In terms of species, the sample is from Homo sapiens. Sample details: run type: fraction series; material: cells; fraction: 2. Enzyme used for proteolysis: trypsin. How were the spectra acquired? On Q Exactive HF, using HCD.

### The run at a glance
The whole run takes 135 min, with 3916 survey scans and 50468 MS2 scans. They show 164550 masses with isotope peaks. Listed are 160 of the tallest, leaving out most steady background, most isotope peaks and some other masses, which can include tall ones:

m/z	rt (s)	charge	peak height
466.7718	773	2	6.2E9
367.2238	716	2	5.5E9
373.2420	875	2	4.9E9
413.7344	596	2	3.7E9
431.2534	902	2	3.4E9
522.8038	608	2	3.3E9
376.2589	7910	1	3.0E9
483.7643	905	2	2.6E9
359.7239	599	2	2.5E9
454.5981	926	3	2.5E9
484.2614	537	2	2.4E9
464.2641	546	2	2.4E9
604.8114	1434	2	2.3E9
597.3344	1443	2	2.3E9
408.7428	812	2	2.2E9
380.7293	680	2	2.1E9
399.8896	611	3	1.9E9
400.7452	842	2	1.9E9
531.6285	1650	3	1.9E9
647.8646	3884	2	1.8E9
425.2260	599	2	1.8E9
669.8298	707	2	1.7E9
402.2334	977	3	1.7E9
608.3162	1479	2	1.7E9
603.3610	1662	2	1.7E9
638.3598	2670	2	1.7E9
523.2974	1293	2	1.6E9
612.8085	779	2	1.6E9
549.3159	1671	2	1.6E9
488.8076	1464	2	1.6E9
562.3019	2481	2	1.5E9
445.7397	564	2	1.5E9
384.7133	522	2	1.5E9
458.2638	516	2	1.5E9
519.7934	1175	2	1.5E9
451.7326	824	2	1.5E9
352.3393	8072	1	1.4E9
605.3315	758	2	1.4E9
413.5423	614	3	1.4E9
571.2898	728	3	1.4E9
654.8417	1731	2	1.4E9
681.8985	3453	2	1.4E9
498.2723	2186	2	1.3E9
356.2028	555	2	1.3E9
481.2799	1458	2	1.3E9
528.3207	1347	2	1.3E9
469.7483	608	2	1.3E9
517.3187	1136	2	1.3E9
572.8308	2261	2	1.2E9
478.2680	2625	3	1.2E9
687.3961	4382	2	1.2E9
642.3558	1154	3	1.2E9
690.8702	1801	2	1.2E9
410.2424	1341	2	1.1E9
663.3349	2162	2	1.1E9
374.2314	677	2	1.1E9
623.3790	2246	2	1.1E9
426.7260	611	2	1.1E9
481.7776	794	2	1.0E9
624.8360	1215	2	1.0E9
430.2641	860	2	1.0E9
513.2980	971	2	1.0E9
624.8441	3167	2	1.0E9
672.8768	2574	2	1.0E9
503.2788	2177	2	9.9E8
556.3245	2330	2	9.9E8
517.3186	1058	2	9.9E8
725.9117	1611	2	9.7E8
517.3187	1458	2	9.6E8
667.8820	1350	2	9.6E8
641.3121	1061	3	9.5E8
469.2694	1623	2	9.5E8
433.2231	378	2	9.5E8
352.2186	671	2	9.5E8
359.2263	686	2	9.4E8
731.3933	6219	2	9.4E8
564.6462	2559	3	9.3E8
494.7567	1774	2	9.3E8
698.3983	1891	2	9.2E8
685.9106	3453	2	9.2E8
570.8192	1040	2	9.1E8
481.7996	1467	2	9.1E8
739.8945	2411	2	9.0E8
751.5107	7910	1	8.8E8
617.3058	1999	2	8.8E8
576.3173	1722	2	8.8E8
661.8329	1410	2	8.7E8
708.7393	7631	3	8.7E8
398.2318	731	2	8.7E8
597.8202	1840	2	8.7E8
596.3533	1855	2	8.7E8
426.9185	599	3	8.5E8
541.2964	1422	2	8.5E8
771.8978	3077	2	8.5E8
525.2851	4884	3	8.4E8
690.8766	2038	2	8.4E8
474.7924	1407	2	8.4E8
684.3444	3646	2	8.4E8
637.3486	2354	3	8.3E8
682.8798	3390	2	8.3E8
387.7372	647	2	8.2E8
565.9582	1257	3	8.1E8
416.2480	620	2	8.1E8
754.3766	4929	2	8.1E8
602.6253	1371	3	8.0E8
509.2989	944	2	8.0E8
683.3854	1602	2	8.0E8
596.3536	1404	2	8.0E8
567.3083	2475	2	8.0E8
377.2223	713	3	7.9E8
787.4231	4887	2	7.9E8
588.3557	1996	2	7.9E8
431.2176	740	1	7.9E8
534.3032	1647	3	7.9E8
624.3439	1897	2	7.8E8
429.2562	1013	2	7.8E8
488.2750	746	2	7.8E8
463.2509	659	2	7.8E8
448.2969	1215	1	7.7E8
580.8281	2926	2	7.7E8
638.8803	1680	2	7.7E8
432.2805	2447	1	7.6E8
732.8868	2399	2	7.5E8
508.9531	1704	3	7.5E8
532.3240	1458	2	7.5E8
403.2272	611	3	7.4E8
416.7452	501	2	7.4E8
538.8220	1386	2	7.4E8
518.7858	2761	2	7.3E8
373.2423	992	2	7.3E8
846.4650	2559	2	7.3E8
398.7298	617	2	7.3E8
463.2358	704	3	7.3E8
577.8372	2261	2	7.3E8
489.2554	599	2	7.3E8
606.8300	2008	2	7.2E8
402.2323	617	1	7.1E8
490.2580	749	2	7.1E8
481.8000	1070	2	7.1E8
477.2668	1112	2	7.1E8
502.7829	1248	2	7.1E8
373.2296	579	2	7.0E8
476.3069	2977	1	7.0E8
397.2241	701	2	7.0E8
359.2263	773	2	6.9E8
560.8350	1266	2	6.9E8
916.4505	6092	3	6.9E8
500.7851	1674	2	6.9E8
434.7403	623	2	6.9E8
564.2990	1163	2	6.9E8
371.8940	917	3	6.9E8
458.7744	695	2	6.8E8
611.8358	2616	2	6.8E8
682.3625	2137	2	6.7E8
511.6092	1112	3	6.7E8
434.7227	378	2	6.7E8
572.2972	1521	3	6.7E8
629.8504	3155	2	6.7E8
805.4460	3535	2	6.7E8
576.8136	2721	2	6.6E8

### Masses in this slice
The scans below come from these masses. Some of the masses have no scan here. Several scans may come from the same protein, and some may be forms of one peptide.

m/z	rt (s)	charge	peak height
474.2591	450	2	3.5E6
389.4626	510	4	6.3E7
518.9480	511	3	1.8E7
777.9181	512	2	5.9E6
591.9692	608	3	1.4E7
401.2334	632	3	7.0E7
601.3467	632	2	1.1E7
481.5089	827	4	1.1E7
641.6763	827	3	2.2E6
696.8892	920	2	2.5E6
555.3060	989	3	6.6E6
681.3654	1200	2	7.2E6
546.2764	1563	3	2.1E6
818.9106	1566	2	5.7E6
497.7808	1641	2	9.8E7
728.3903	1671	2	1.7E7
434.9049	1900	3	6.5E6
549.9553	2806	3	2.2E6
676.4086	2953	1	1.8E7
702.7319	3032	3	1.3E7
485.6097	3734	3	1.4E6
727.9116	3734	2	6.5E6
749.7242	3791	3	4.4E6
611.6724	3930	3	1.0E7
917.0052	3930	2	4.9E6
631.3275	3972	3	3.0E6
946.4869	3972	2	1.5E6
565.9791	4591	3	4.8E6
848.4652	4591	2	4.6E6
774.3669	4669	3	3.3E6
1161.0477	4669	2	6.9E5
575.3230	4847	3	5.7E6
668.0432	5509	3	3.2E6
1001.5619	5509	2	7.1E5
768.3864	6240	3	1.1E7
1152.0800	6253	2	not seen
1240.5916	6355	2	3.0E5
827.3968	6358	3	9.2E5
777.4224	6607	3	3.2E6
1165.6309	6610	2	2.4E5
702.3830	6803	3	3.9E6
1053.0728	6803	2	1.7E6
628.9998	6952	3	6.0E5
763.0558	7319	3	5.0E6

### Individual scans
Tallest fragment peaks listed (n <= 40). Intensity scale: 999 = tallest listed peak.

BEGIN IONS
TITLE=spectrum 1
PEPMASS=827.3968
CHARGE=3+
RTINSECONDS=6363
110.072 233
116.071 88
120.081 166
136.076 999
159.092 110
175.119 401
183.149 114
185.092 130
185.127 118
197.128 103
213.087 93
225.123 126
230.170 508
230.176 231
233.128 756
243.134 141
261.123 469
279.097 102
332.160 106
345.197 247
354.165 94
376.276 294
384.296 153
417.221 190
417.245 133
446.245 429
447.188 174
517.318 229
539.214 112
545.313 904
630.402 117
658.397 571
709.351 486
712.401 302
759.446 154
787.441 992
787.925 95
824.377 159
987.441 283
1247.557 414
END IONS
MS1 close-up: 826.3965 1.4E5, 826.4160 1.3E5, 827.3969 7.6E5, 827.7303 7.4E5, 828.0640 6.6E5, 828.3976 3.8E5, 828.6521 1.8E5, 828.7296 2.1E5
Fragment matches: immonium Y 136.076 | y1 175.119 | DP-CO internal 185.092 | DP internal 213.087 | LE-H2O internal 225.123 | whole tag 230.170 | PY-CO internal 233.128 | LE internal 243.134 | PY internal 261.123 | YD internal 279.097 | PYA internal 332.160 | b1 345.197 | y3 417.245 | b2 446.245 | PYAD internal 447.188 | a3 517.318 | DPYY internal 539.214 | b3 545.313 | a4 630.402 | b4 658.397 | y5 709.351 | a5 759.446 | b5 787.441 | y6 824.377 | y7 987.441 | y9 1247.557
Proposed peptides:
1) (tmt)-DTVLEPYADPYYDYEIER (99%)

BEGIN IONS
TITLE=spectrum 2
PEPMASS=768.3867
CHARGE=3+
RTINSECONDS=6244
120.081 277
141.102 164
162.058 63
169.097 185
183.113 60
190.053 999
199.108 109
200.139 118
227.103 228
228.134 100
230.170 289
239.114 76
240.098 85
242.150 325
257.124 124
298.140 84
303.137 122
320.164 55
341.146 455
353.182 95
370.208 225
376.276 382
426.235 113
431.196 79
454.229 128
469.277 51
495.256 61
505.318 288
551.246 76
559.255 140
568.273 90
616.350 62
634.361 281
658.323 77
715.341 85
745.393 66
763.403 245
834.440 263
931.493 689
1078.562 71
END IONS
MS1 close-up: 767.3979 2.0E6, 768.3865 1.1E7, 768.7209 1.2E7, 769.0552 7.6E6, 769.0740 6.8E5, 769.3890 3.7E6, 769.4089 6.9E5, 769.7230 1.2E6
Fragment matches: immonium F 120.081 | PA-CO internal 141.102 | a1 162.058 | PA internal 169.097 | b1 190.053 | PE-CO internal 199.108 | QV-CO internal 200.139 | PE internal 227.103 | QV internal 228.134 | whole tag 230.170 | LQ internal 242.150 | QQ internal 257.124 | PAE internal 298.140 | b2 303.137 | PEN internal 341.146 | LQQ internal 370.208 | y1 376.276 | b3 431.196 | QVPE internal 454.229 | LQQV internal 469.277 | b4-CH4SO 495.256 | y2 505.318 | b4 559.255 | PENIN internal 568.273 | y3-H2O 616.350 | y3 634.361 | b5 658.323 | PENINF internal 715.341 | y4-H2O 745.393 | y4 763.403 | y5 834.440 | y6 931.493 | y7 1078.562
Proposed peptides:
1) (ac)-M(ox)LQQVPENINFPAEEEK(tmt) (99%)

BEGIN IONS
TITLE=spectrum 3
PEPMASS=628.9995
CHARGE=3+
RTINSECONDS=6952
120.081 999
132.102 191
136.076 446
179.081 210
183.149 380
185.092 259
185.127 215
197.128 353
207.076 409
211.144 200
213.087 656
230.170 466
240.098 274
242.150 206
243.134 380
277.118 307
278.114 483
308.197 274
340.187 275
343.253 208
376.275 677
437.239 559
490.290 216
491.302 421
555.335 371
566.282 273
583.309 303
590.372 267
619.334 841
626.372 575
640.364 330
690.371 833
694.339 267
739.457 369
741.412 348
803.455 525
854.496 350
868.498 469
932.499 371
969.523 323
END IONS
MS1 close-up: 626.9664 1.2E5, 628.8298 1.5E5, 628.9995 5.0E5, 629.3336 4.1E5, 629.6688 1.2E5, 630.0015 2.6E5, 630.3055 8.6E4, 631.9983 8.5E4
Fragment matches: y1 132.102 | whole tag 230.170 | y2-H2O 242.150 | y2-NH3 243.134 | PPL internal 308.197 | LEP internal 340.187 | b1 343.253 | LEPP internal 437.239 | b2 490.290 | b3-CH4SO 555.335 | PPLEE internal 566.282 | b3 619.334 | b4-CH4SO 626.372 | b4 690.371 | PPLEEQ internal 694.339 | b5-CH4SO 739.457 | b5 803.455 | b6-CH4SO 868.498 | b6 932.499
Proposed peptides:
1) (tmt)-LM(ox)EALEPPLEEQQI (99%)

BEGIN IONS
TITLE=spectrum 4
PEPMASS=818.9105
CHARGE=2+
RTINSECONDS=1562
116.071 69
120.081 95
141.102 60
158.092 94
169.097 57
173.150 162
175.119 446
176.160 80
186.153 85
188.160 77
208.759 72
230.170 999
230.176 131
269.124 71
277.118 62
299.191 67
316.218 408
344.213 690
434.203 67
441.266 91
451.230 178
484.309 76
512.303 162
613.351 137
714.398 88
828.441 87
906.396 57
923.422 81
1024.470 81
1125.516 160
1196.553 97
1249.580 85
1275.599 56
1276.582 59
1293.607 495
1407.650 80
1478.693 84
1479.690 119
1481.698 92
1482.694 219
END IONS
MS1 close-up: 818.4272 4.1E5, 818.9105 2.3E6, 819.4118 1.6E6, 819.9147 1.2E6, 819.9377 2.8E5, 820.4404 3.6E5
Fragment matches: immonium F 120.081 | PA-CO internal 141.102 | y1-NH3 158.092 | PA internal 169.097 | y1 175.119 | whole tag 230.170 | EF internal 277.118 | a1 316.218 | b1 344.213 | y3-NH3 434.203 | b2 441.266 | y3 451.230 | a3 484.309 | b3 512.303 | b4 613.351 | b5 714.398 | b6 828.441 | y7-NH3 906.396 | y7 923.422 | y8 1024.470 | y9 1125.516 | y10 1196.553 | y11-H2O 1275.599 | y11-NH3 1276.582 | y11 1293.607
Proposed peptides:
1) (tmt)-NPATTNQTEFER (99%)

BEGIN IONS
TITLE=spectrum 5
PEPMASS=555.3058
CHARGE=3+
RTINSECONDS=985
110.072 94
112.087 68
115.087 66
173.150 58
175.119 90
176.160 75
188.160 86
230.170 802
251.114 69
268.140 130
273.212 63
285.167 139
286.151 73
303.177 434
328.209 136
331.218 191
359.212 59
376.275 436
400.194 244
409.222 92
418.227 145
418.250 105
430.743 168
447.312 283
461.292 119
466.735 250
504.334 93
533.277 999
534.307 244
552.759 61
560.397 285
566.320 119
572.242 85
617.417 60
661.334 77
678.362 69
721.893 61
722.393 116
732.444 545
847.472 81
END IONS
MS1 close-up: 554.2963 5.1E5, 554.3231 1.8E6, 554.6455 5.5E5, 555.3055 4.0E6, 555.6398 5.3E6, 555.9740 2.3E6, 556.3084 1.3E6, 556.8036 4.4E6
Fragment matches: immonium R-NH3 112.087 | whole tag 230.170 | QR internal 285.167 | b1 331.218 | y1 376.275 | DQR internal 400.194 | b5++ 409.222 | b2 418.250 | y2 447.312 | b6++ 466.735 | b3 533.277 | b8++ 552.759 | y3 560.397 | y8++ 566.320 | b4 661.334 | y5 732.444 | y6 847.472
Proposed peptides:
1) (tmt)-TSDQRN(deam)GDIAK(tmt) (99%)

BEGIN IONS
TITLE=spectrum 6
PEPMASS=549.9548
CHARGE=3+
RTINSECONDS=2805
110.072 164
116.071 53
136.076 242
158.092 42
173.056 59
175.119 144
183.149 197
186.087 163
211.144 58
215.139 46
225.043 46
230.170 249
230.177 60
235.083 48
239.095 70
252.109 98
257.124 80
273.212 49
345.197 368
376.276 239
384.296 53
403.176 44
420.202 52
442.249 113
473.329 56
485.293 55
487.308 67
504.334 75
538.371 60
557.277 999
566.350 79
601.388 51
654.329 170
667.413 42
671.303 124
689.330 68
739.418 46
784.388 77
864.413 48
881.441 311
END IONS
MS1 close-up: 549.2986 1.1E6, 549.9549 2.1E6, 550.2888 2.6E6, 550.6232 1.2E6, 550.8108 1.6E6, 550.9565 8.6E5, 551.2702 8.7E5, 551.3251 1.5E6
Fragment matches: immonium H 110.072 | y1-NH3 158.092 | y1 175.119 | PI-CO internal 183.149 | PI internal 211.144 | whole tag 230.170 | NH internal 252.109 | b1 345.197 | y3-NH3 403.176 | y3 420.202 | b2 442.249 | b3 557.277 | b4 654.329 | y5 671.303 | y6 784.388 | y7-NH3 864.413 | y7 881.441
Proposed peptides:
1) (tmt)-DPDPIPLNHNMR (99%)

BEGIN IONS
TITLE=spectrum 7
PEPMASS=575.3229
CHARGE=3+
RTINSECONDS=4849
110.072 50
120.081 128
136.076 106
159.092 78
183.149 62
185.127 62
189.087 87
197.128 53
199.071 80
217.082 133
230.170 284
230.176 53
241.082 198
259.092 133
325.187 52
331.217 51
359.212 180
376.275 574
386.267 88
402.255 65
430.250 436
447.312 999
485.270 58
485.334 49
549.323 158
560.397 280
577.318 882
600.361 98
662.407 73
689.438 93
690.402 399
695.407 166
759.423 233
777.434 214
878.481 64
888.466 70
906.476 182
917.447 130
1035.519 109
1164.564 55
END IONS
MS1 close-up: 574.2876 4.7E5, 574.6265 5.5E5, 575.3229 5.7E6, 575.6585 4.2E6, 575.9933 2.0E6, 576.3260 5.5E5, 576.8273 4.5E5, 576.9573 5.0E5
Fragment matches: immonium F 120.081 | IA internal 185.127 | SE-CO internal 189.087 | SE-H2O internal 199.071 | SE internal 217.082 | whole tag 230.170 | EE-H2O internal 241.082 | EE internal 259.092 | a1 331.217 | b1 359.212 | y1 376.275 | a2 402.255 | b2 430.250 | y2 447.312 | a3 549.323 | y3 560.397 | b3 577.318 | a4 662.407 | y4 689.438 | b4 690.402 | b5-H2O 759.423 | b5 777.434 | a6 878.481 | b6-H2O 888.466 | b6 906.476 | b7 1035.519 | b8 1164.564
Proposed peptides:
1) (tmt)-EAFISEEEIAK(tmt) (99%)

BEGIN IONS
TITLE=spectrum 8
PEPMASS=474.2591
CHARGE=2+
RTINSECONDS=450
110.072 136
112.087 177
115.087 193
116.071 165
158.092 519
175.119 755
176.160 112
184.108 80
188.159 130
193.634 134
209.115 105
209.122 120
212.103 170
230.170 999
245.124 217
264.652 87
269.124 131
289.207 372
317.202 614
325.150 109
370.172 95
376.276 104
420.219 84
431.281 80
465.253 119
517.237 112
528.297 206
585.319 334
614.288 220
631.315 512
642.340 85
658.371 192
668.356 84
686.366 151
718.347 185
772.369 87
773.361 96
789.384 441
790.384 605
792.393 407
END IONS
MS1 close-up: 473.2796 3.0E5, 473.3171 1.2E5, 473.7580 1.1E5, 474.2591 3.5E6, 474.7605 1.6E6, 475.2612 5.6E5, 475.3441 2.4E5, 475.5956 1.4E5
Fragment matches: immonium R-NH3 112.087 | y1-NH3 158.092 | y1 175.119 | PN-CO internal 184.108 | PN internal 212.103 | whole tag 230.170 | y2-NH3 245.124 | PNG internal 269.124 | a1 289.207 | b1 317.202 | PNGT internal 370.172 | y4 420.219 | precursor-H2O++ 465.253 | y5-NH3 517.237 | b3 528.297 | b4 585.319 | y6-NH3 614.288 | y6 631.315 | a5 658.371 | b5-H2O 668.356 | b5 686.366
Proposed peptides:
1) (tmt)-SPNGTSR (99%)

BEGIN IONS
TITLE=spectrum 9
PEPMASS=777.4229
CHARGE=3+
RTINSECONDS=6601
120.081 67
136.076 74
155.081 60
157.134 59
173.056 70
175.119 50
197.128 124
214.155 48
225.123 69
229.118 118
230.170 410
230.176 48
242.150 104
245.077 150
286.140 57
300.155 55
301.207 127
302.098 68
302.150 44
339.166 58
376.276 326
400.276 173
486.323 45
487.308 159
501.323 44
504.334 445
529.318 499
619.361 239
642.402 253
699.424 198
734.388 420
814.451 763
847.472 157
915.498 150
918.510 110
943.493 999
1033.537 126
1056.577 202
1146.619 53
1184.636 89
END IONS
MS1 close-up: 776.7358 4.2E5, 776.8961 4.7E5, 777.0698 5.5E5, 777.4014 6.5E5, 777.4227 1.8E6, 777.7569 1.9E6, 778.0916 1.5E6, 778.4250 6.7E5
Fragment matches: GD internal 173.056 | LQ-CO internal 214.155 | VE internal 229.118 | whole tag 230.170 | LQ internal 242.150 | DE internal 245.077 | LGD internal 286.140 | ELG internal 300.155 | b1 301.207 | GDE internal 302.098 | y1 376.276 | b2 400.276 | y2-H2O 486.323 | y2-NH3 487.308 | a3 501.323 | y2 504.334 | b3 529.318 | y3 619.361 | b4 642.402 | b5 699.424 | y4 734.388 | b6 814.451 | y5 847.472 | a7 915.498 | y6 918.510 | b7 943.493 | y7 1033.537 | b8 1056.577 | y8 1146.619 | b9 1184.636
Proposed peptides:
1) (tmt)-AVELGDELQIDAIDDQK(tmt) (99%)

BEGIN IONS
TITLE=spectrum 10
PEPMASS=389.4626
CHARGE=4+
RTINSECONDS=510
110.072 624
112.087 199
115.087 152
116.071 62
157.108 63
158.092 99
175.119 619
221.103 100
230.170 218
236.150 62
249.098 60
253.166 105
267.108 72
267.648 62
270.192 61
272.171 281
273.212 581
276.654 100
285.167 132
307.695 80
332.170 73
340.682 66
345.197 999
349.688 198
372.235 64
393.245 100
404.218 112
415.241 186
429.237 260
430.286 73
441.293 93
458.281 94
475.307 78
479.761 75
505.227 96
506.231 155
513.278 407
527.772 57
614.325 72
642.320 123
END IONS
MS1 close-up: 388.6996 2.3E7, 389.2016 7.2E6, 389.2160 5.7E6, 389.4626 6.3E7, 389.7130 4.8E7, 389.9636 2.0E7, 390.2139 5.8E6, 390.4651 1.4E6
Fragment matches: immonium H 110.072 | immonium R-NH3 112.087 | y1-H2O 157.108 | y1-NH3 158.092 | y1 175.119 | whole tag 230.170 | EH-H2O internal 249.098 | EH internal 267.108 | LR internal 270.192 | y4-NH3++ 276.654 | y4++ 285.167 | b3++ 307.695 | y5-H2O++ 340.682 | b1 345.197 | y5++ 349.688 | y9+++ 404.218 | y3-NH3 415.241 | b5++ 429.237 | a2 430.286 | b2 458.281 | LRQD internal 513.278
Proposed peptides:
1) (tmt)-DLRQDEHTRR (99%)

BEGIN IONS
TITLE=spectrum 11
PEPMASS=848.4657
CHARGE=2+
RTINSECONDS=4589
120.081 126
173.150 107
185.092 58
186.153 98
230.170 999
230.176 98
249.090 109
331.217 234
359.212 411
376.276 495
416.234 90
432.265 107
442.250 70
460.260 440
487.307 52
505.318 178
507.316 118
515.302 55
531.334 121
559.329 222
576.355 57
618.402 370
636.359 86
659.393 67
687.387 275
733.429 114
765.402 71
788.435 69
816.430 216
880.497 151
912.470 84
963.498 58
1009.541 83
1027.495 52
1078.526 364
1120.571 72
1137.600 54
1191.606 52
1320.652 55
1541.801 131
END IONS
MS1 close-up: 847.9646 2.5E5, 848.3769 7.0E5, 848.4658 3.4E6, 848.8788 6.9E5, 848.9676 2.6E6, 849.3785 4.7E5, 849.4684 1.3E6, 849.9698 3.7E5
Fragment matches: immonium F 120.081 | whole tag 230.170 | a1 331.217 | b1 359.212 | y1 376.276 | a2 432.265 | b2-H2O 442.250 | b2 460.260 | y2-H2O 487.307 | y2 505.318 | a3 531.334 | b3 559.329 | y3 618.402 | a4 659.393 | b4 687.387 | y4 733.429 | a5 788.435 | b5 816.430 | y5 880.497 | b6 963.498 | y6 1009.541 | b7 1078.526 | y7-NH3 1120.571 | y7 1137.600 | b8 1191.606 | b9 1320.652
Proposed peptides:
1) (tmt)-ETVQEFDLEK(tmt) (99%)

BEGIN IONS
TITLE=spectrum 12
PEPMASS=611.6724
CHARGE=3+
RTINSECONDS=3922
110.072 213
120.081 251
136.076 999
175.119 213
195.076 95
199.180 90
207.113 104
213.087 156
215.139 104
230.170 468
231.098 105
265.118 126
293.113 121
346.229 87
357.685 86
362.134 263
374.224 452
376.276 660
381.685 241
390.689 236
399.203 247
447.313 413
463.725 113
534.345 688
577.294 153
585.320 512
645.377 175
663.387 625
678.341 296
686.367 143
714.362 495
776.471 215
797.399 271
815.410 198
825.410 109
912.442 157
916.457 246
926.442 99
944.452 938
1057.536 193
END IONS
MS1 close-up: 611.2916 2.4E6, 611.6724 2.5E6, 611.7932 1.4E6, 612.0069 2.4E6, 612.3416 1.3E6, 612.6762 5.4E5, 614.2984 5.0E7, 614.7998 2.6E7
Fragment matches: ET-H2O internal 213.087 | whole tag 230.170 | ET internal 231.098 | a2 346.229 | b2 374.224 | y1 376.276 | y2 447.313 | y3 534.345 | b4 585.320 | y4-H2O 645.377 | y4 663.387 | a5 686.367 | b5 714.362 | y5 776.471 | b6-H2O 797.399 | b6 815.410 | a7 916.457 | b7-H2O 926.442 | b7 944.452 | b8 1057.536
Proposed peptides:
1) (tmt)-GSPNETELIESAK(tmt) (99%)

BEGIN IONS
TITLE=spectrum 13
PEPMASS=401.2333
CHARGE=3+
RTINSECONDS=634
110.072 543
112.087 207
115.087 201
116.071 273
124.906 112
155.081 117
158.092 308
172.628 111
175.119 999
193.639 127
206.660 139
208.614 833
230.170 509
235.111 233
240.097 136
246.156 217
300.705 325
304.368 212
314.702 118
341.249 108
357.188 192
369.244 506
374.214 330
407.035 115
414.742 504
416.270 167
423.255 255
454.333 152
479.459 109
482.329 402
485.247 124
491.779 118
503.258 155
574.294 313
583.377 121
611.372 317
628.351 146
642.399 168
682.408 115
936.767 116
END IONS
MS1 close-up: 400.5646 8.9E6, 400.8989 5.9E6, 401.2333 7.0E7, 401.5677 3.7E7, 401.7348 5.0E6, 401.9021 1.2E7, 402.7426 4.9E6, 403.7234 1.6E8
Fragment matches: immonium R-NH3 112.087 | y1-NH3 158.092 | y1 175.119 | b1++ 193.639 | whole tag 230.170 | y2 246.156 | b3++ 314.702 | y3-NH3 357.188 | y3 374.214 | b5++ 414.742 | b2-NH3 482.329 | y4-H2O 485.247 | y4 503.258 | y5 574.294 | b3-NH3 611.372 | b4-NH3 682.408
Proposed peptides:
1) (tmt)-RLEAEQAR (99%)

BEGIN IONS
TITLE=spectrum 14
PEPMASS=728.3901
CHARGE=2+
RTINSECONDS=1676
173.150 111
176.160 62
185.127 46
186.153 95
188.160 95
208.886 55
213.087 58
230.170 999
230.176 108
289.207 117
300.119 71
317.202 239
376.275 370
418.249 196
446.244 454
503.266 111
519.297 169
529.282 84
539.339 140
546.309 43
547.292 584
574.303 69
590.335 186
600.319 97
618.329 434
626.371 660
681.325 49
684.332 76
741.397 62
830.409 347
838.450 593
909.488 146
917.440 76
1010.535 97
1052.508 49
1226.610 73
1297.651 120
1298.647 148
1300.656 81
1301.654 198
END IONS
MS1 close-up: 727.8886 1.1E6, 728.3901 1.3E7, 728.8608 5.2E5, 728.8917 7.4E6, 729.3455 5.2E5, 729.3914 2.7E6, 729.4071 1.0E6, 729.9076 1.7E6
Fragment matches: PD internal 213.087 | whole tag 230.170 | a1 289.207 | PDS internal 300.119 | b1 317.202 | y1 376.275 | a2 418.249 | b2 446.244 | a3 519.297 | b3-H2O 529.282 | y2 539.339 | b3 547.292 | a4 590.335 | b4-H2O 600.319 | b4 618.329 | y3 626.371 | y4 741.397 | b6 830.409 | y5 838.450 | y6 909.488 | b7 917.440 | y7 1010.535
Proposed peptides:
1) (tmt)-SETAPDSYK(tmt) (99%)

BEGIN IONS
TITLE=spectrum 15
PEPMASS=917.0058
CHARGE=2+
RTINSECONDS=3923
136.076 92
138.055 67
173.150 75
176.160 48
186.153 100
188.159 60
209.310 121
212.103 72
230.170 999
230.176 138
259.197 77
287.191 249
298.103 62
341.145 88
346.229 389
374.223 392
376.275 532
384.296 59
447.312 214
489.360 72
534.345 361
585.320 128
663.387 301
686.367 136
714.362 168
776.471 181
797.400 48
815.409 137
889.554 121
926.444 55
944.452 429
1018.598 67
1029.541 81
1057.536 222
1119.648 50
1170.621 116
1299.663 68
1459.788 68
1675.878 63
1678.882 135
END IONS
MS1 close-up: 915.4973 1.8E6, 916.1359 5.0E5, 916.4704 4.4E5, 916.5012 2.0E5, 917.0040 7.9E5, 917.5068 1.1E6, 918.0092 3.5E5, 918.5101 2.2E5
Same neutral mass as scan 12, at another charge and at about the same time. Shared peaks include that scan's b6, b7, b8, y1, y2, y3, y4 and y5.
Fragment matches: PN internal 212.103 | whole tag 230.170 | a1 259.197 | b1 287.191 | PNE internal 341.145 | a2 346.229 | b2 374.223 | y1 376.275 | y2 447.312 | y3 534.345 | b4 585.320 | y4 663.387 | a5 686.367 | b5 714.362 | y5 776.471 | b6-H2O 797.400 | b6 815.409 | y6 889.554 | b7-H2O 926.444 | b7 944.452 | y7 1018.598 | a8 1029.541 | b8 1057.536 | y8 1119.648 | b9 1170.621 | b10 1299.663 | y11 1459.788
Proposed peptides:
1) (tmt)-GSPNETELIESAK(tmt) (99%)

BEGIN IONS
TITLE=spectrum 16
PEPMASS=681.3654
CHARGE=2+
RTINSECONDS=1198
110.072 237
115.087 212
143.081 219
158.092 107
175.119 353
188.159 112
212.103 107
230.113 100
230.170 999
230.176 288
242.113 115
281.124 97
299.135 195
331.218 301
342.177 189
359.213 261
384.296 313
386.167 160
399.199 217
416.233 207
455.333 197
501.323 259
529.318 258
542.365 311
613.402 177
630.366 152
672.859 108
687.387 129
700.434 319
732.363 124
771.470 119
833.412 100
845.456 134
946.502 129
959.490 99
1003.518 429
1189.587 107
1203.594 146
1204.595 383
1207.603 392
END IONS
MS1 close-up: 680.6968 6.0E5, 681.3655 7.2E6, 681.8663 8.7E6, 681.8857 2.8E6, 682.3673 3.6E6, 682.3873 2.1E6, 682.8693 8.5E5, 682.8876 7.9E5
Fragment matches: y1-NH3 158.092 | y1 175.119 | whole tag 230.170 | GPS internal 242.113 | a1 331.218 | y3-NH3 342.177 | b1 359.213 | y4-NH3 399.199 | b2 416.233 | a3 501.323 | b3 529.318 | b4 630.366 | b5 687.387 | y8 732.363 | y9 833.412 | b7 845.456 | b8 946.502 | b9 1003.518
Proposed peptides:
1) (tmt)-EGLTGTGTGPSR (99%)

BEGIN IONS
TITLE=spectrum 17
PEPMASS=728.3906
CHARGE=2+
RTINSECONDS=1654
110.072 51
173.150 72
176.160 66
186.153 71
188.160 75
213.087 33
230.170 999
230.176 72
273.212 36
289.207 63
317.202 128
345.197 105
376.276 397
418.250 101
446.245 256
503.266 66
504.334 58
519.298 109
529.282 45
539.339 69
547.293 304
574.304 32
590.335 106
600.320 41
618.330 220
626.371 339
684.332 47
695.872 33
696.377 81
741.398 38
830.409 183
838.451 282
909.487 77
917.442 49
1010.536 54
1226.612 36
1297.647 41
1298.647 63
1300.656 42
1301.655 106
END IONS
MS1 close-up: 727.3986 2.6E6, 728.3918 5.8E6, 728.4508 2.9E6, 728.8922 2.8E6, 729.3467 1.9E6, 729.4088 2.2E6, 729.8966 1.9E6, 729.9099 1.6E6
Same precursor as scan 14 and at about the same time. The peaks in common include scan 14's b7, y1, y2, y3, y4, y5, y6 and y7.
Fragment matches: PD internal 213.087 | whole tag 230.170 | a1 289.207 | b1 317.202 | y1 376.276 | a2 418.250 | b2 446.245 | a3 519.298 | b3-H2O 529.282 | y2 539.339 | b3 547.293 | a4 590.335 | b4-H2O 600.320 | b4 618.330 | y3 626.371 | y4 741.398 | b6 830.409 | y5 838.451 | y6 909.487 | b7 917.442 | y7 1010.536
Proposed peptides:
1) (tmt)-SETAPDSYK(tmt) (99%)

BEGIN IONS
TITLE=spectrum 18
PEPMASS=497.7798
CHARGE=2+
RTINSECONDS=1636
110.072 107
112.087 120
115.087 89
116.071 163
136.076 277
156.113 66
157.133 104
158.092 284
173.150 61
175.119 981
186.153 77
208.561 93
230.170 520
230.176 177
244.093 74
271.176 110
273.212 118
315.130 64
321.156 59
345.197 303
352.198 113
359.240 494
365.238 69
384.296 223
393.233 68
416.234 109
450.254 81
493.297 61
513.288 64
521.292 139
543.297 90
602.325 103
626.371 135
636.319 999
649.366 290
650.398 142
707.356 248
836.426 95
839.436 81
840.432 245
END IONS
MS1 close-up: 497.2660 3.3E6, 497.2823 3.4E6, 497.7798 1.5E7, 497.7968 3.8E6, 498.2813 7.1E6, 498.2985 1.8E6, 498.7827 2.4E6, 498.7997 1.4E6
Fragment matches: immonium R-NH3 112.087 | immonium Y 136.076 | y1-NH3 158.092 | y1 175.119 | whole tag 230.170 | GAD internal 244.093 | y2-NH3 271.176 | GADA internal 315.130 | y3 359.240 | a1 365.238 | b1 393.233 | b2 450.254 | a3 493.297 | b3 521.292 | y6 602.325 | b4 636.319 | b5 707.356
Proposed peptides:
1) (tmt)-YGADALR (99%)

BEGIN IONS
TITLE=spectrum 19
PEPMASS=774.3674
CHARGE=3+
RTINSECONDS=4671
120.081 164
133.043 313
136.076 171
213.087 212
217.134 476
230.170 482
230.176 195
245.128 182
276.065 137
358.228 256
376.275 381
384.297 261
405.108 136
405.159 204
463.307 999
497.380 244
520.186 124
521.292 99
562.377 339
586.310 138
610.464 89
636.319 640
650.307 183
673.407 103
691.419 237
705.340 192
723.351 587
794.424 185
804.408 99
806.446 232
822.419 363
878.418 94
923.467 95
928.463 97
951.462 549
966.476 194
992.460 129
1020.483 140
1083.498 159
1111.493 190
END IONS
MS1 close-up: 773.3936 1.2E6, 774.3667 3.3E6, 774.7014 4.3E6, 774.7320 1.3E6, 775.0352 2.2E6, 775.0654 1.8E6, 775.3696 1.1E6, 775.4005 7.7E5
Fragment matches: immonium F 120.081 | immonium C(cam) 133.043 | immonium Y 136.076 | PF-CO internal 217.134 | whole tag 230.170 | PF internal 245.128 | C(cam)D internal 276.065 | b1 358.228 | y1 376.275 | C(cam)DE internal 405.108 | C(cam)PF internal 405.159 | y2 463.307 | PFC(cam)D internal 520.186 | b2 521.292 | y3 562.377 | b3 636.319 | y4-H2O 673.407 | y4 691.419 | b4-H2O 705.340 | b4 723.351 | a5 794.424 | b5-H2O 804.408 | y5 806.446 | b5 822.419 | a6 923.467 | b6 951.462 | y6 966.476 | a7 1083.498 | b7 1111.493
Proposed peptides:
1) (tmt)-QYDSVEC(cam)PFC(cam)DEVSK(tmt) (99%)

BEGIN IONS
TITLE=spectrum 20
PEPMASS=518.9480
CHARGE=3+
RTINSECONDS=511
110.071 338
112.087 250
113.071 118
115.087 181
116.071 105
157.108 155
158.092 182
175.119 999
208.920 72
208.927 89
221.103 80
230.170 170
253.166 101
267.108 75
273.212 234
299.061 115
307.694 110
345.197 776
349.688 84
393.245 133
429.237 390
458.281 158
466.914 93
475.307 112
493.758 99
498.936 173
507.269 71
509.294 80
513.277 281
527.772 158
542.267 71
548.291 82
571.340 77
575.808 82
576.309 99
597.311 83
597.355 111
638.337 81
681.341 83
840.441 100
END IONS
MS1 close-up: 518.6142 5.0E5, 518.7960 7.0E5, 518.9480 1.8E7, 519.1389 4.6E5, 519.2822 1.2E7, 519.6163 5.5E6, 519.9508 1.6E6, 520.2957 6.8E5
Same neutral mass as scan 10, at another charge and at about the same time. Recurring here: that scan's b1, b2, b3++, b5++, y1 and y5++.
Fragment matches: immonium H 110.071 | immonium R-NH3 112.087 | y1-H2O 157.108 | y1-NH3 158.092 | y1 175.119 | whole tag 230.170 | EH internal 267.108 | b3++ 307.694 | b1 345.197 | y5++ 349.688 | b5++ 429.237 | b2 458.281 | b6++ 493.758 | precursor-NH3+++ 513.277 | y9-NH3++ 597.311 | b3-NH3 597.355 | y5-NH3 681.341 | b5-NH3 840.441
Proposed peptides:
1) (tmt)-DLRQDEHTRR (99%)

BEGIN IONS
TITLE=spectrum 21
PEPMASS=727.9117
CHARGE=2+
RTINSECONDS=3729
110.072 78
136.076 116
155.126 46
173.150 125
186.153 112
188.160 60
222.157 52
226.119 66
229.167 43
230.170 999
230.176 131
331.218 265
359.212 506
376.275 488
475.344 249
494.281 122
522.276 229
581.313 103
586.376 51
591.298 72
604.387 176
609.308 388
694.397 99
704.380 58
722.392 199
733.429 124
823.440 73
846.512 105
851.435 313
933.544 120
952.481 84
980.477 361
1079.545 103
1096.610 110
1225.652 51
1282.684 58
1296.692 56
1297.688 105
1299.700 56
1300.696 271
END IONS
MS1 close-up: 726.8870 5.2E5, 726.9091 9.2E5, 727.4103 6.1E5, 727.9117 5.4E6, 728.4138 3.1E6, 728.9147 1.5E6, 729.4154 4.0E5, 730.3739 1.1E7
Fragment matches: immonium Y 136.076 | whole tag 230.170 | a1 331.218 | b1 359.212 | y1 376.275 | y2 475.344 | a2 494.281 | b2 522.276 | a3 581.313 | y3-H2O 586.376 | b3-H2O 591.298 | y3 604.387 | b3 609.308 | a4 694.397 | b4-H2O 704.380 | b4 722.392 | y4 733.429 | a5 823.440 | y5 846.512 | b5 851.435 | y6 933.544 | a6 952.481 | b6 980.477 | b7 1079.545 | y7 1096.610
Proposed peptides:
1) (tmt)-EYSLEEVK(tmt) (99%)

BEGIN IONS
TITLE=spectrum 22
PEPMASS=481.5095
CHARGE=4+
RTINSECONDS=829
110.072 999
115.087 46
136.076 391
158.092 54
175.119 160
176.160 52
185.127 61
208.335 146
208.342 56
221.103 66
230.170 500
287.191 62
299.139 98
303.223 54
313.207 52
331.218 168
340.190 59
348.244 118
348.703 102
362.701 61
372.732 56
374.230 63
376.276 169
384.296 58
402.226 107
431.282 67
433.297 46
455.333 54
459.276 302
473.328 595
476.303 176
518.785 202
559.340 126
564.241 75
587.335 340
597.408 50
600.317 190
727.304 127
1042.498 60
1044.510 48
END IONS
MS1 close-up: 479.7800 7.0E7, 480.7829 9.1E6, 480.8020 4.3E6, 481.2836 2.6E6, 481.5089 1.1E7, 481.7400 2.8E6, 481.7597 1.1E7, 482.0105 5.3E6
Fragment matches: immonium H 110.072 | immonium Y 136.076 | whole tag 230.170 | a1 303.223 | b1 331.218 | b4++ 362.701 | y4++ 372.732 | y1 376.276 | a2 431.282 | b2 459.276 | y2 473.328 | y6++ 518.785 | a3 559.340 | YERD internal 564.241 | b3 587.335 | y7++ 600.317
Proposed peptides:
1) (tmt)-TQQHYYERDPK(tmt) (99%)

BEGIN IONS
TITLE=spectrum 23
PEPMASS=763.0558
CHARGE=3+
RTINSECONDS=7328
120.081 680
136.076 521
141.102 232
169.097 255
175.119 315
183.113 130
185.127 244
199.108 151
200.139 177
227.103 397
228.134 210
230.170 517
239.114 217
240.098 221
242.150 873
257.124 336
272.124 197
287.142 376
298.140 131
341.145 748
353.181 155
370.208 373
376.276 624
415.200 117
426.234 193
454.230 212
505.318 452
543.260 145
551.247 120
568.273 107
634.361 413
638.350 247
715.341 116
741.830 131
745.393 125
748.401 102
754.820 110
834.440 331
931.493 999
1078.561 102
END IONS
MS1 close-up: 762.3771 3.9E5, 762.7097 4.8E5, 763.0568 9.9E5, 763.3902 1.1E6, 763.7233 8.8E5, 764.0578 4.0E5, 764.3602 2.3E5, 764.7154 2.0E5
Against scan 2, this peptide measures about 15.99 Da lighter. The peaks in common include scan 2's y1, y2, y3, y5, y6 and y7. Moved by the same mass: that scan's b2 to 287.142, b3 to 415.200, b4 to 543.260.
Fragment matches: immonium F 120.081 | whole tag 230.170 | b2 287.142 | PAE internal 298.140 | PEN internal 341.145 | LQQ internal 370.208 | y1 376.276 | b3 415.200 | QVPE internal 454.230 | y2 505.318 | b4 543.260 | PENIN internal 568.273 | y3 634.361 | PENINF internal 715.341 | y4-H2O 745.393 | y5 834.440 | y6 931.493 | y7 1078.561
Proposed peptides:
1) (ac)-MLQQVPENINFPAEEEK(tmt) (99%)

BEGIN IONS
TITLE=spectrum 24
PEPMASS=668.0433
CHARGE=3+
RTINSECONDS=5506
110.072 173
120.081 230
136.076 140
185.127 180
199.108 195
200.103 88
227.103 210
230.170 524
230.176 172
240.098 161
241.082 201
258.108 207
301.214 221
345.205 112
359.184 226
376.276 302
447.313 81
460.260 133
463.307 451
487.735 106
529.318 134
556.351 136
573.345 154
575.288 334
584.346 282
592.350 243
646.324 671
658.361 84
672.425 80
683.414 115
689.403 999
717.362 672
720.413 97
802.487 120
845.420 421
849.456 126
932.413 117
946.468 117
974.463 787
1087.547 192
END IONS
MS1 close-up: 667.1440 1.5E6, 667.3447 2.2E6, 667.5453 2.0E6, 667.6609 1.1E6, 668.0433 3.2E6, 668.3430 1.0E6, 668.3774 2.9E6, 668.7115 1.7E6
Fragment matches: PE-CO internal 199.108 | AQ internal 200.103 | PE internal 227.103 | whole tag 230.170 | QE-H2O internal 240.098 | QE internal 258.108 | y4++ 345.205 | y1 376.276 | b2 460.260 | y2 463.307 | b3 575.288 | y3 592.350 | b4 646.324 | y4 689.403 | b5 717.362 | y5 802.487 | b6 845.420 | a7 946.468 | b7 974.463 | b8 1087.547
Proposed peptides:
1) (tmt)-TEDAAQELLLPESK(tmt) (99%)

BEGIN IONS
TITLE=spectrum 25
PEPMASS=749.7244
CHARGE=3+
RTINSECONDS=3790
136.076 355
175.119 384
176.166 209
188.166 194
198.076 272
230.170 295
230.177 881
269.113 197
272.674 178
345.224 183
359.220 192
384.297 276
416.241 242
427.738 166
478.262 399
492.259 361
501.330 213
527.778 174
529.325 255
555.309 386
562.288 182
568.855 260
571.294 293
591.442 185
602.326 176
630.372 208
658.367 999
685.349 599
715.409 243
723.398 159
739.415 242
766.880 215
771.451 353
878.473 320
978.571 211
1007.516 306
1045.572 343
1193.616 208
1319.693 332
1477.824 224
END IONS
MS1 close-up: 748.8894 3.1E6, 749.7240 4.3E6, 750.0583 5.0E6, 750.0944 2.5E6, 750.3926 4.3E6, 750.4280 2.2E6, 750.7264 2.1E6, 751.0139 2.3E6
Fragment matches: immonium Y 136.076 | y1 175.119 | whole tag 230.170 | y3 345.224 | b6++ 427.738 | b7++ 492.259 | b8++ 527.778 | b3-NH3 555.309 | b9-H2O++ 562.288 | b9++ 571.294 | y5 602.326 | b11++ 685.349 | y6 715.409 | b5-NH3 723.398 | b12++ 766.880 | y7 878.473 | y8 1007.516 | y10 1193.616
Proposed peptides:
1) (tmt)-GREPANEASVEYLQEVAR (99%)

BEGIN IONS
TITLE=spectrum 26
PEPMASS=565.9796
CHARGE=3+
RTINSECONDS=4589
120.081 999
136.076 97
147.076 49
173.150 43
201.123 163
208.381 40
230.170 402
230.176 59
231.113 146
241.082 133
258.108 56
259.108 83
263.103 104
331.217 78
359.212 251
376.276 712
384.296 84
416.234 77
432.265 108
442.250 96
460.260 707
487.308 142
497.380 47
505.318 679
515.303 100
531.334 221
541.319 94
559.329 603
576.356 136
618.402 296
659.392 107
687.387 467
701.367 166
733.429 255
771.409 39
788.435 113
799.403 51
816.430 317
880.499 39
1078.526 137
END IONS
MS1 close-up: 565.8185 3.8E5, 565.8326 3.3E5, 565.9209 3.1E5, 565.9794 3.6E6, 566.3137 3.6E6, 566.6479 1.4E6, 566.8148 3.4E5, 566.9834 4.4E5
The same neutral mass as scan 11, at another charge and at about the same time. The peaks in common include scan 11's b4, b5, b7, y1, y2, y3, y4 and y5.
Fragment matches: immonium F 120.081 | TV internal 201.123 | whole tag 230.170 | QE internal 258.108 | FD internal 263.103 | a1 331.217 | b1 359.212 | y1 376.276 | a2 432.265 | b2-H2O 442.250 | b2 460.260 | y2-H2O 487.308 | y2 505.318 | a3 531.334 | b3-H2O 541.319 | b3 559.329 | y3 618.402 | a4 659.392 | b4 687.387 | y4 733.429 | a5 788.435 | b5-NH3 799.403 | b5 816.430 | y5 880.499 | b7 1078.526
Proposed peptides:
1) (tmt)-ETVQEFDLEK(tmt) (99%)

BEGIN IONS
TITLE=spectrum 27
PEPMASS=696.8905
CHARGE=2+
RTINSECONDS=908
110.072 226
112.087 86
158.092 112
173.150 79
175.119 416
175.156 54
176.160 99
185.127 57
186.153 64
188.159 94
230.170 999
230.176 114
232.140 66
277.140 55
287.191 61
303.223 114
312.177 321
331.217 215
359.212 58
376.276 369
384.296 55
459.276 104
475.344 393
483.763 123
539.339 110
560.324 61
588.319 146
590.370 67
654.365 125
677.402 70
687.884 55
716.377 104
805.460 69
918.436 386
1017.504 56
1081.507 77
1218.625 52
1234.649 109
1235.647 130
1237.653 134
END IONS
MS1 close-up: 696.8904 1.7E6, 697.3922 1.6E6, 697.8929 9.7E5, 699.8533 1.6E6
Fragment matches: whole tag 230.170 | a1 303.223 | b1 331.217 | y1 376.276 | b2 459.276 | y2 475.344 | a3 560.324 | b3 588.319 | y3 590.370 | y4 677.402 | precursor-H2O++ 687.884 | b4 716.377 | y5 805.460 | b6 918.436 | b7 1017.504
Proposed peptides:
1) (tmt)-TQEQSDVK(tmt) (99%)

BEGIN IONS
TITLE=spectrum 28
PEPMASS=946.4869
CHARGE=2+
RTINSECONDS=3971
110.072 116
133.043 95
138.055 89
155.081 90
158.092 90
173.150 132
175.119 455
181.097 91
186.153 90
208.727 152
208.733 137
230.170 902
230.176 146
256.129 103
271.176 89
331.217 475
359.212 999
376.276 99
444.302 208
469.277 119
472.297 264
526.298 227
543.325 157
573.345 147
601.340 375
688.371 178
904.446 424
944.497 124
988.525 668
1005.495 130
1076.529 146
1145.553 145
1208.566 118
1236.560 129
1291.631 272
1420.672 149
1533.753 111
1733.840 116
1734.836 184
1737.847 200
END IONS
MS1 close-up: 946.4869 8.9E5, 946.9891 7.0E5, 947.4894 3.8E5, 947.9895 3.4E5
Fragment matches: immonium C(cam) 133.043 | GP internal 155.081 | y1-NH3 158.092 | y1 175.119 | whole tag 230.170 | GPT internal 256.129 | y2-NH3 271.176 | a1 331.217 | b1 359.212 | a2 444.302 | y4-NH3 469.277 | b2 472.297 | y5-NH3 526.298 | y5 543.325 | a3 573.345 | b3 601.340 | b4 688.371 | b6 904.446 | y9 988.525 | b7 1005.495 | b8 1076.529 | a9 1208.566 | b9 1236.560 | y12 1291.631 | y13 1420.672 | y14 1533.753
Proposed peptides:
1) (tmt)-EIESTDTAC(cam)IGPTLR (99%)

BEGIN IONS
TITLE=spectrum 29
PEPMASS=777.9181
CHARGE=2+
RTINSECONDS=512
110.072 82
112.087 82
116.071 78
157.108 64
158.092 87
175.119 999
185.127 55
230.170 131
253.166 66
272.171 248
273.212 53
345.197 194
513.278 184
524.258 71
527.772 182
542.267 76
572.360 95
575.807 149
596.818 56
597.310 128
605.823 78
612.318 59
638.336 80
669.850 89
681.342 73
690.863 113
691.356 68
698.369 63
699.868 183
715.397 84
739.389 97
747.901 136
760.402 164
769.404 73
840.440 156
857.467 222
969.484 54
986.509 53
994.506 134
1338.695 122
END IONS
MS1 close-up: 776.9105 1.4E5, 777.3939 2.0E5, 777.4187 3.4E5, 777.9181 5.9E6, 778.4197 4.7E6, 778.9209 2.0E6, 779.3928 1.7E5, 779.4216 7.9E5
Fragment matches: immonium H 110.072 | immonium R-NH3 112.087 | y1-H2O 157.108 | y1-NH3 158.092 | y1 175.119 | whole tag 230.170 | b1 345.197 | LRQD internal 513.278 | EHTR internal 524.258 | y9-H2O++ 596.818 | y9-NH3++ 597.310 | y9++ 605.823 | y5-NH3 681.342 | b9++ 690.863 | y5 698.369 | precursor-NH3++ 769.404 | b5-NH3 840.440 | b5 857.467 | b6-NH3 969.484 | b6 986.509
Proposed peptides:
1) (tmt)-DLRQDEHTRR (90%)

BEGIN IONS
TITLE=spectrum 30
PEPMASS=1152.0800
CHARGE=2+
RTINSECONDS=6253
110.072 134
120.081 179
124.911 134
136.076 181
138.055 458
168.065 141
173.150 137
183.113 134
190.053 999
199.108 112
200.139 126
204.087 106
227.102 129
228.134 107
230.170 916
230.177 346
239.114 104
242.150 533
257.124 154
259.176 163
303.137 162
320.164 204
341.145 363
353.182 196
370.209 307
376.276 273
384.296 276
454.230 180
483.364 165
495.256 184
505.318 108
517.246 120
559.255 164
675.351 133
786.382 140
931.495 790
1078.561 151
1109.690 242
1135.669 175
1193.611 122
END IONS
The same neutral mass as scan 2, at another charge and at about the same time. Shared peaks include scan 2's b1, b2, b4, y1, y2, y6 and y7.
Fragment matches: immonium F 120.081 | b1 190.053 | whole tag 230.170 | b2 303.137 | PEN internal 341.145 | LQQ internal 370.209 | y1 376.276 | QVPE internal 454.230 | b4-CH4SO 495.256 | y2 505.318 | b4 559.255 | y6 931.495 | y7 1078.561
Proposed peptides:
1) (ac)-M(ox)LQQVPENINFPAEEEK(tmt) (90%)

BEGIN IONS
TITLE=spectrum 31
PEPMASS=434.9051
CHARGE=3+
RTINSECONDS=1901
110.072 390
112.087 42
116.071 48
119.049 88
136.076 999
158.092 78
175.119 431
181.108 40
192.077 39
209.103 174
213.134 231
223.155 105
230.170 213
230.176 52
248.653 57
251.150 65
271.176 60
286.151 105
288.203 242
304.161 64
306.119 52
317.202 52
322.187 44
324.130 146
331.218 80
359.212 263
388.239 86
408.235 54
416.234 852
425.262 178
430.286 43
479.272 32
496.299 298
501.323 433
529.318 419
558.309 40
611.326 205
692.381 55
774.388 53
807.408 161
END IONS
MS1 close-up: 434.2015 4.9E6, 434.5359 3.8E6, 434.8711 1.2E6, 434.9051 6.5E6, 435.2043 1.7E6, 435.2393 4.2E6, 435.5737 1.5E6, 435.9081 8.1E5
Fragment matches: immonium H 110.072 | immonium R-NH3 112.087 | immonium Y 136.076 | y1-NH3 158.092 | y1 175.119 | AH-CO internal 181.108 | AH internal 209.103 | y3++ 213.134 | HI-CO internal 223.155 | whole tag 230.170 | y4++ 248.653 | HI internal 251.150 | y2-NH3 271.176 | y2 288.203 | AHI internal 322.187 | DAH internal 324.130 | a1 331.218 | b1 359.212 | a2 388.239 | y3-NH3 408.235 | b2 416.234 | y3 425.262 | y4-NH3 479.272 | y4 496.299 | a3 501.323 | b3 529.318 | y5 611.326 | b4 692.381 | y6 774.388 | b5 807.408
Proposed peptides:
1) (tmt)-EGIYDAHIR (99%)

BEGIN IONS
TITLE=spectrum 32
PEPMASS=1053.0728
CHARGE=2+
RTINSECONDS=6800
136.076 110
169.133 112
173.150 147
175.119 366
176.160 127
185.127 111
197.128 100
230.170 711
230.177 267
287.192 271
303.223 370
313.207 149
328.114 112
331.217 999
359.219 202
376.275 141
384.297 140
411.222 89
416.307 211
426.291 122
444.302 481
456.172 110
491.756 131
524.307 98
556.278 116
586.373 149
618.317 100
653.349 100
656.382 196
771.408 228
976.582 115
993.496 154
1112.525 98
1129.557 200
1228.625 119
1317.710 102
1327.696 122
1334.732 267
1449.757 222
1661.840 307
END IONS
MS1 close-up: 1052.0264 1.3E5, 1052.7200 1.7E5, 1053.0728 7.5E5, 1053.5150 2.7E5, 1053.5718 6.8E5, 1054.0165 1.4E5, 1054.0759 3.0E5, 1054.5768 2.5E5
Fragment matches: immonium Y 136.076 | y1 175.119 | whole tag 230.170 | a1 303.223 | PDD internal 328.114 | b1 331.217 | a2 416.307 | b2-H2O 426.291 | b2 444.302 | PDDQ internal 456.172 | b4 656.382 | b5 771.408 | y8 976.582 | b8-NH3 1112.525 | b8 1129.557 | b9 1228.625 | y11-NH3 1317.710 | b10 1327.696 | y11 1334.732 | y12 1449.757 | y14 1661.840
Proposed peptides:
1) (tmt)-TLPDDQTEVVIYVVER (99%)

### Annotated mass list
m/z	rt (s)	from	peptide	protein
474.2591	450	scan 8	(tmt)-SPNGTSR	NUP54
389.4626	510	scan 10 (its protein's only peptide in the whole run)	(tmt)-DLRQDEHTRR	RHOC (rests on one peptide)
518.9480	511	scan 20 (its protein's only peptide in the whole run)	(tmt)-DLRQDEHTRR	RHOC (rests on one peptide)
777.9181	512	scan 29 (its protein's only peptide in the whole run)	(tmt)-DLRQDEHTRR	RHOC (rests on one peptide)
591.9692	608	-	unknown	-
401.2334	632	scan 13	(tmt)-RLEAEQAR	MAP7
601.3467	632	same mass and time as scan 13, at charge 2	(tmt)-RLEAEQAR	MAP7
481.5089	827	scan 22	(tmt)-TQQHYYERDPK(tmt)	PYGB
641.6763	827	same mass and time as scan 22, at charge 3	(tmt)-TQQHYYERDPK(tmt)	PYGB
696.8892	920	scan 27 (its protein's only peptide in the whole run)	(tmt)-TQEQSDVK(tmt)	SLC39A10 (rests on one peptide)
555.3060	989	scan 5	(tmt)-TSDQRN(deam)GDIAK(tmt)	MAP7
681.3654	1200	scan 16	(tmt)-EGLTGTGTGPSR	DNAJB2
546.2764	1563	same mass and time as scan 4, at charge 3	(tmt)-NPATTNQTEFER	CDK9
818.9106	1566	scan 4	(tmt)-NPATTNQTEFER	CDK9
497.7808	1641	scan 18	(tmt)-YGADALR	IARS1
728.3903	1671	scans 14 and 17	(tmt)-SETAPDSYK(tmt)	MAP7
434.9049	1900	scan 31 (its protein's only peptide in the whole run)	(tmt)-EGIYDAHIR	CLCN5 (rests on one peptide)
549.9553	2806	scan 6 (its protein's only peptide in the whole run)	(tmt)-DPDPIPLNHNMR	MED1 (rests on one peptide)
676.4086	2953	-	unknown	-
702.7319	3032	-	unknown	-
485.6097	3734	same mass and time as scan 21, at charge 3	(tmt)-EYSLEEVK(tmt)	RNF213
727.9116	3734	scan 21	(tmt)-EYSLEEVK(tmt)	RNF213
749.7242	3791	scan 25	(tmt)-GREPANEASVEYLQEVAR	RNF213
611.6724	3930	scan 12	(tmt)-GSPNETELIESAK(tmt)	RNF213
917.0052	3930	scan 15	(tmt)-GSPNETELIESAK(tmt)	RNF213
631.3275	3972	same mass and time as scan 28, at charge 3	(tmt)-EIESTDTAC(cam)IGPTLR	EXOC6B
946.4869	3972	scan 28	(tmt)-EIESTDTAC(cam)IGPTLR	EXOC6B
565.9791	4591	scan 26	(tmt)-ETVQEFDLEK(tmt)	RNF213
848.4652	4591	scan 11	(tmt)-ETVQEFDLEK(tmt)	RNF213
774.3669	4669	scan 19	(tmt)-QYDSVEC(cam)PFC(cam)DEVSK(tmt)	CDK9
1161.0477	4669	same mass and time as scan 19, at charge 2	(tmt)-QYDSVEC(cam)PFC(cam)DEVSK(tmt)	CDK9
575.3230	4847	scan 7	(tmt)-EAFISEEEIAK(tmt)	CHAMP1
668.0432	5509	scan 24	(tmt)-TEDAAQELLLPESK(tmt)	RNF213
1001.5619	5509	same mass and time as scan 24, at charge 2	(tmt)-TEDAAQELLLPESK(tmt)	RNF213
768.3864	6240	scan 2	(ac)-M(ox)LQQVPENINFPAEEEK(tmt)	IARS1
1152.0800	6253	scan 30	(ac)-M(ox)LQQVPENINFPAEEEK(tmt)	IARS1
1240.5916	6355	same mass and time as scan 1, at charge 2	(tmt)-DTVLEPYADPYYDYEIER	ZC3H18
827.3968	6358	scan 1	(tmt)-DTVLEPYADPYYDYEIER	ZC3H18
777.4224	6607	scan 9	(tmt)-AVELGDELQIDAIDDQK(tmt)	CHAMP1
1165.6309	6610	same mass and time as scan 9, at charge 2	(tmt)-AVELGDELQIDAIDDQK(tmt)	CHAMP1
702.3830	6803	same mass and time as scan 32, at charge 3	(tmt)-TLPDDQTEVVIYVVER	NUP54
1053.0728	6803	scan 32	(tmt)-TLPDDQTEVVIYVVER	NUP54
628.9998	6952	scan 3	(tmt)-LM(ox)EALEPPLEEQQI	CHAMP1
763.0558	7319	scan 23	(ac)-MLQQVPENINFPAEEEK(tmt)	IARS1

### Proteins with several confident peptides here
- Scans 2, 18, 23 and 30: 2 peptides of Isoleucine--tRNA ligase, cytoplasmic (IARS1, P41252). These scans cover residues 1-17 and 618-624 of its 1262 residues.
- Scans 3, 7 and 9: 3 peptides of Chromosome alignment-maintaining phosphoprotein 1 (CHAMP1, Q96JM3). These scans cover residues 575-591, 690-700 and 799-812 of its 812 residues.
- Scans 4 and 19: 2 peptides of Cyclin-dependent kinase 9 (CDK9, P50750). These scans cover residues 4-18 and 359-370 of its 372 residues.
- Scans 5, 13, 14 and 17: 3 peptides of Ensconsin (MAP7, Q14244). These scans cover residues 20-28, 533-540 and 620-630 of its 749 residues.
- Scans 8 and 32: 2 peptides of Nucleoporin p54 (NUP54, Q7Z3B4). These scans cover residues 232-254 of its 507 residues.
- Scans 11, 12, 15, 21, 24, 25 and 26: 5 peptides of E3 ubiquitin-protein ligase RNF213 (RNF213, Q63HN8). These scans cover residues 234-247, 1579-1586, 2903-2915, 4214-4231 and 4946-4955 of its 5207 residues.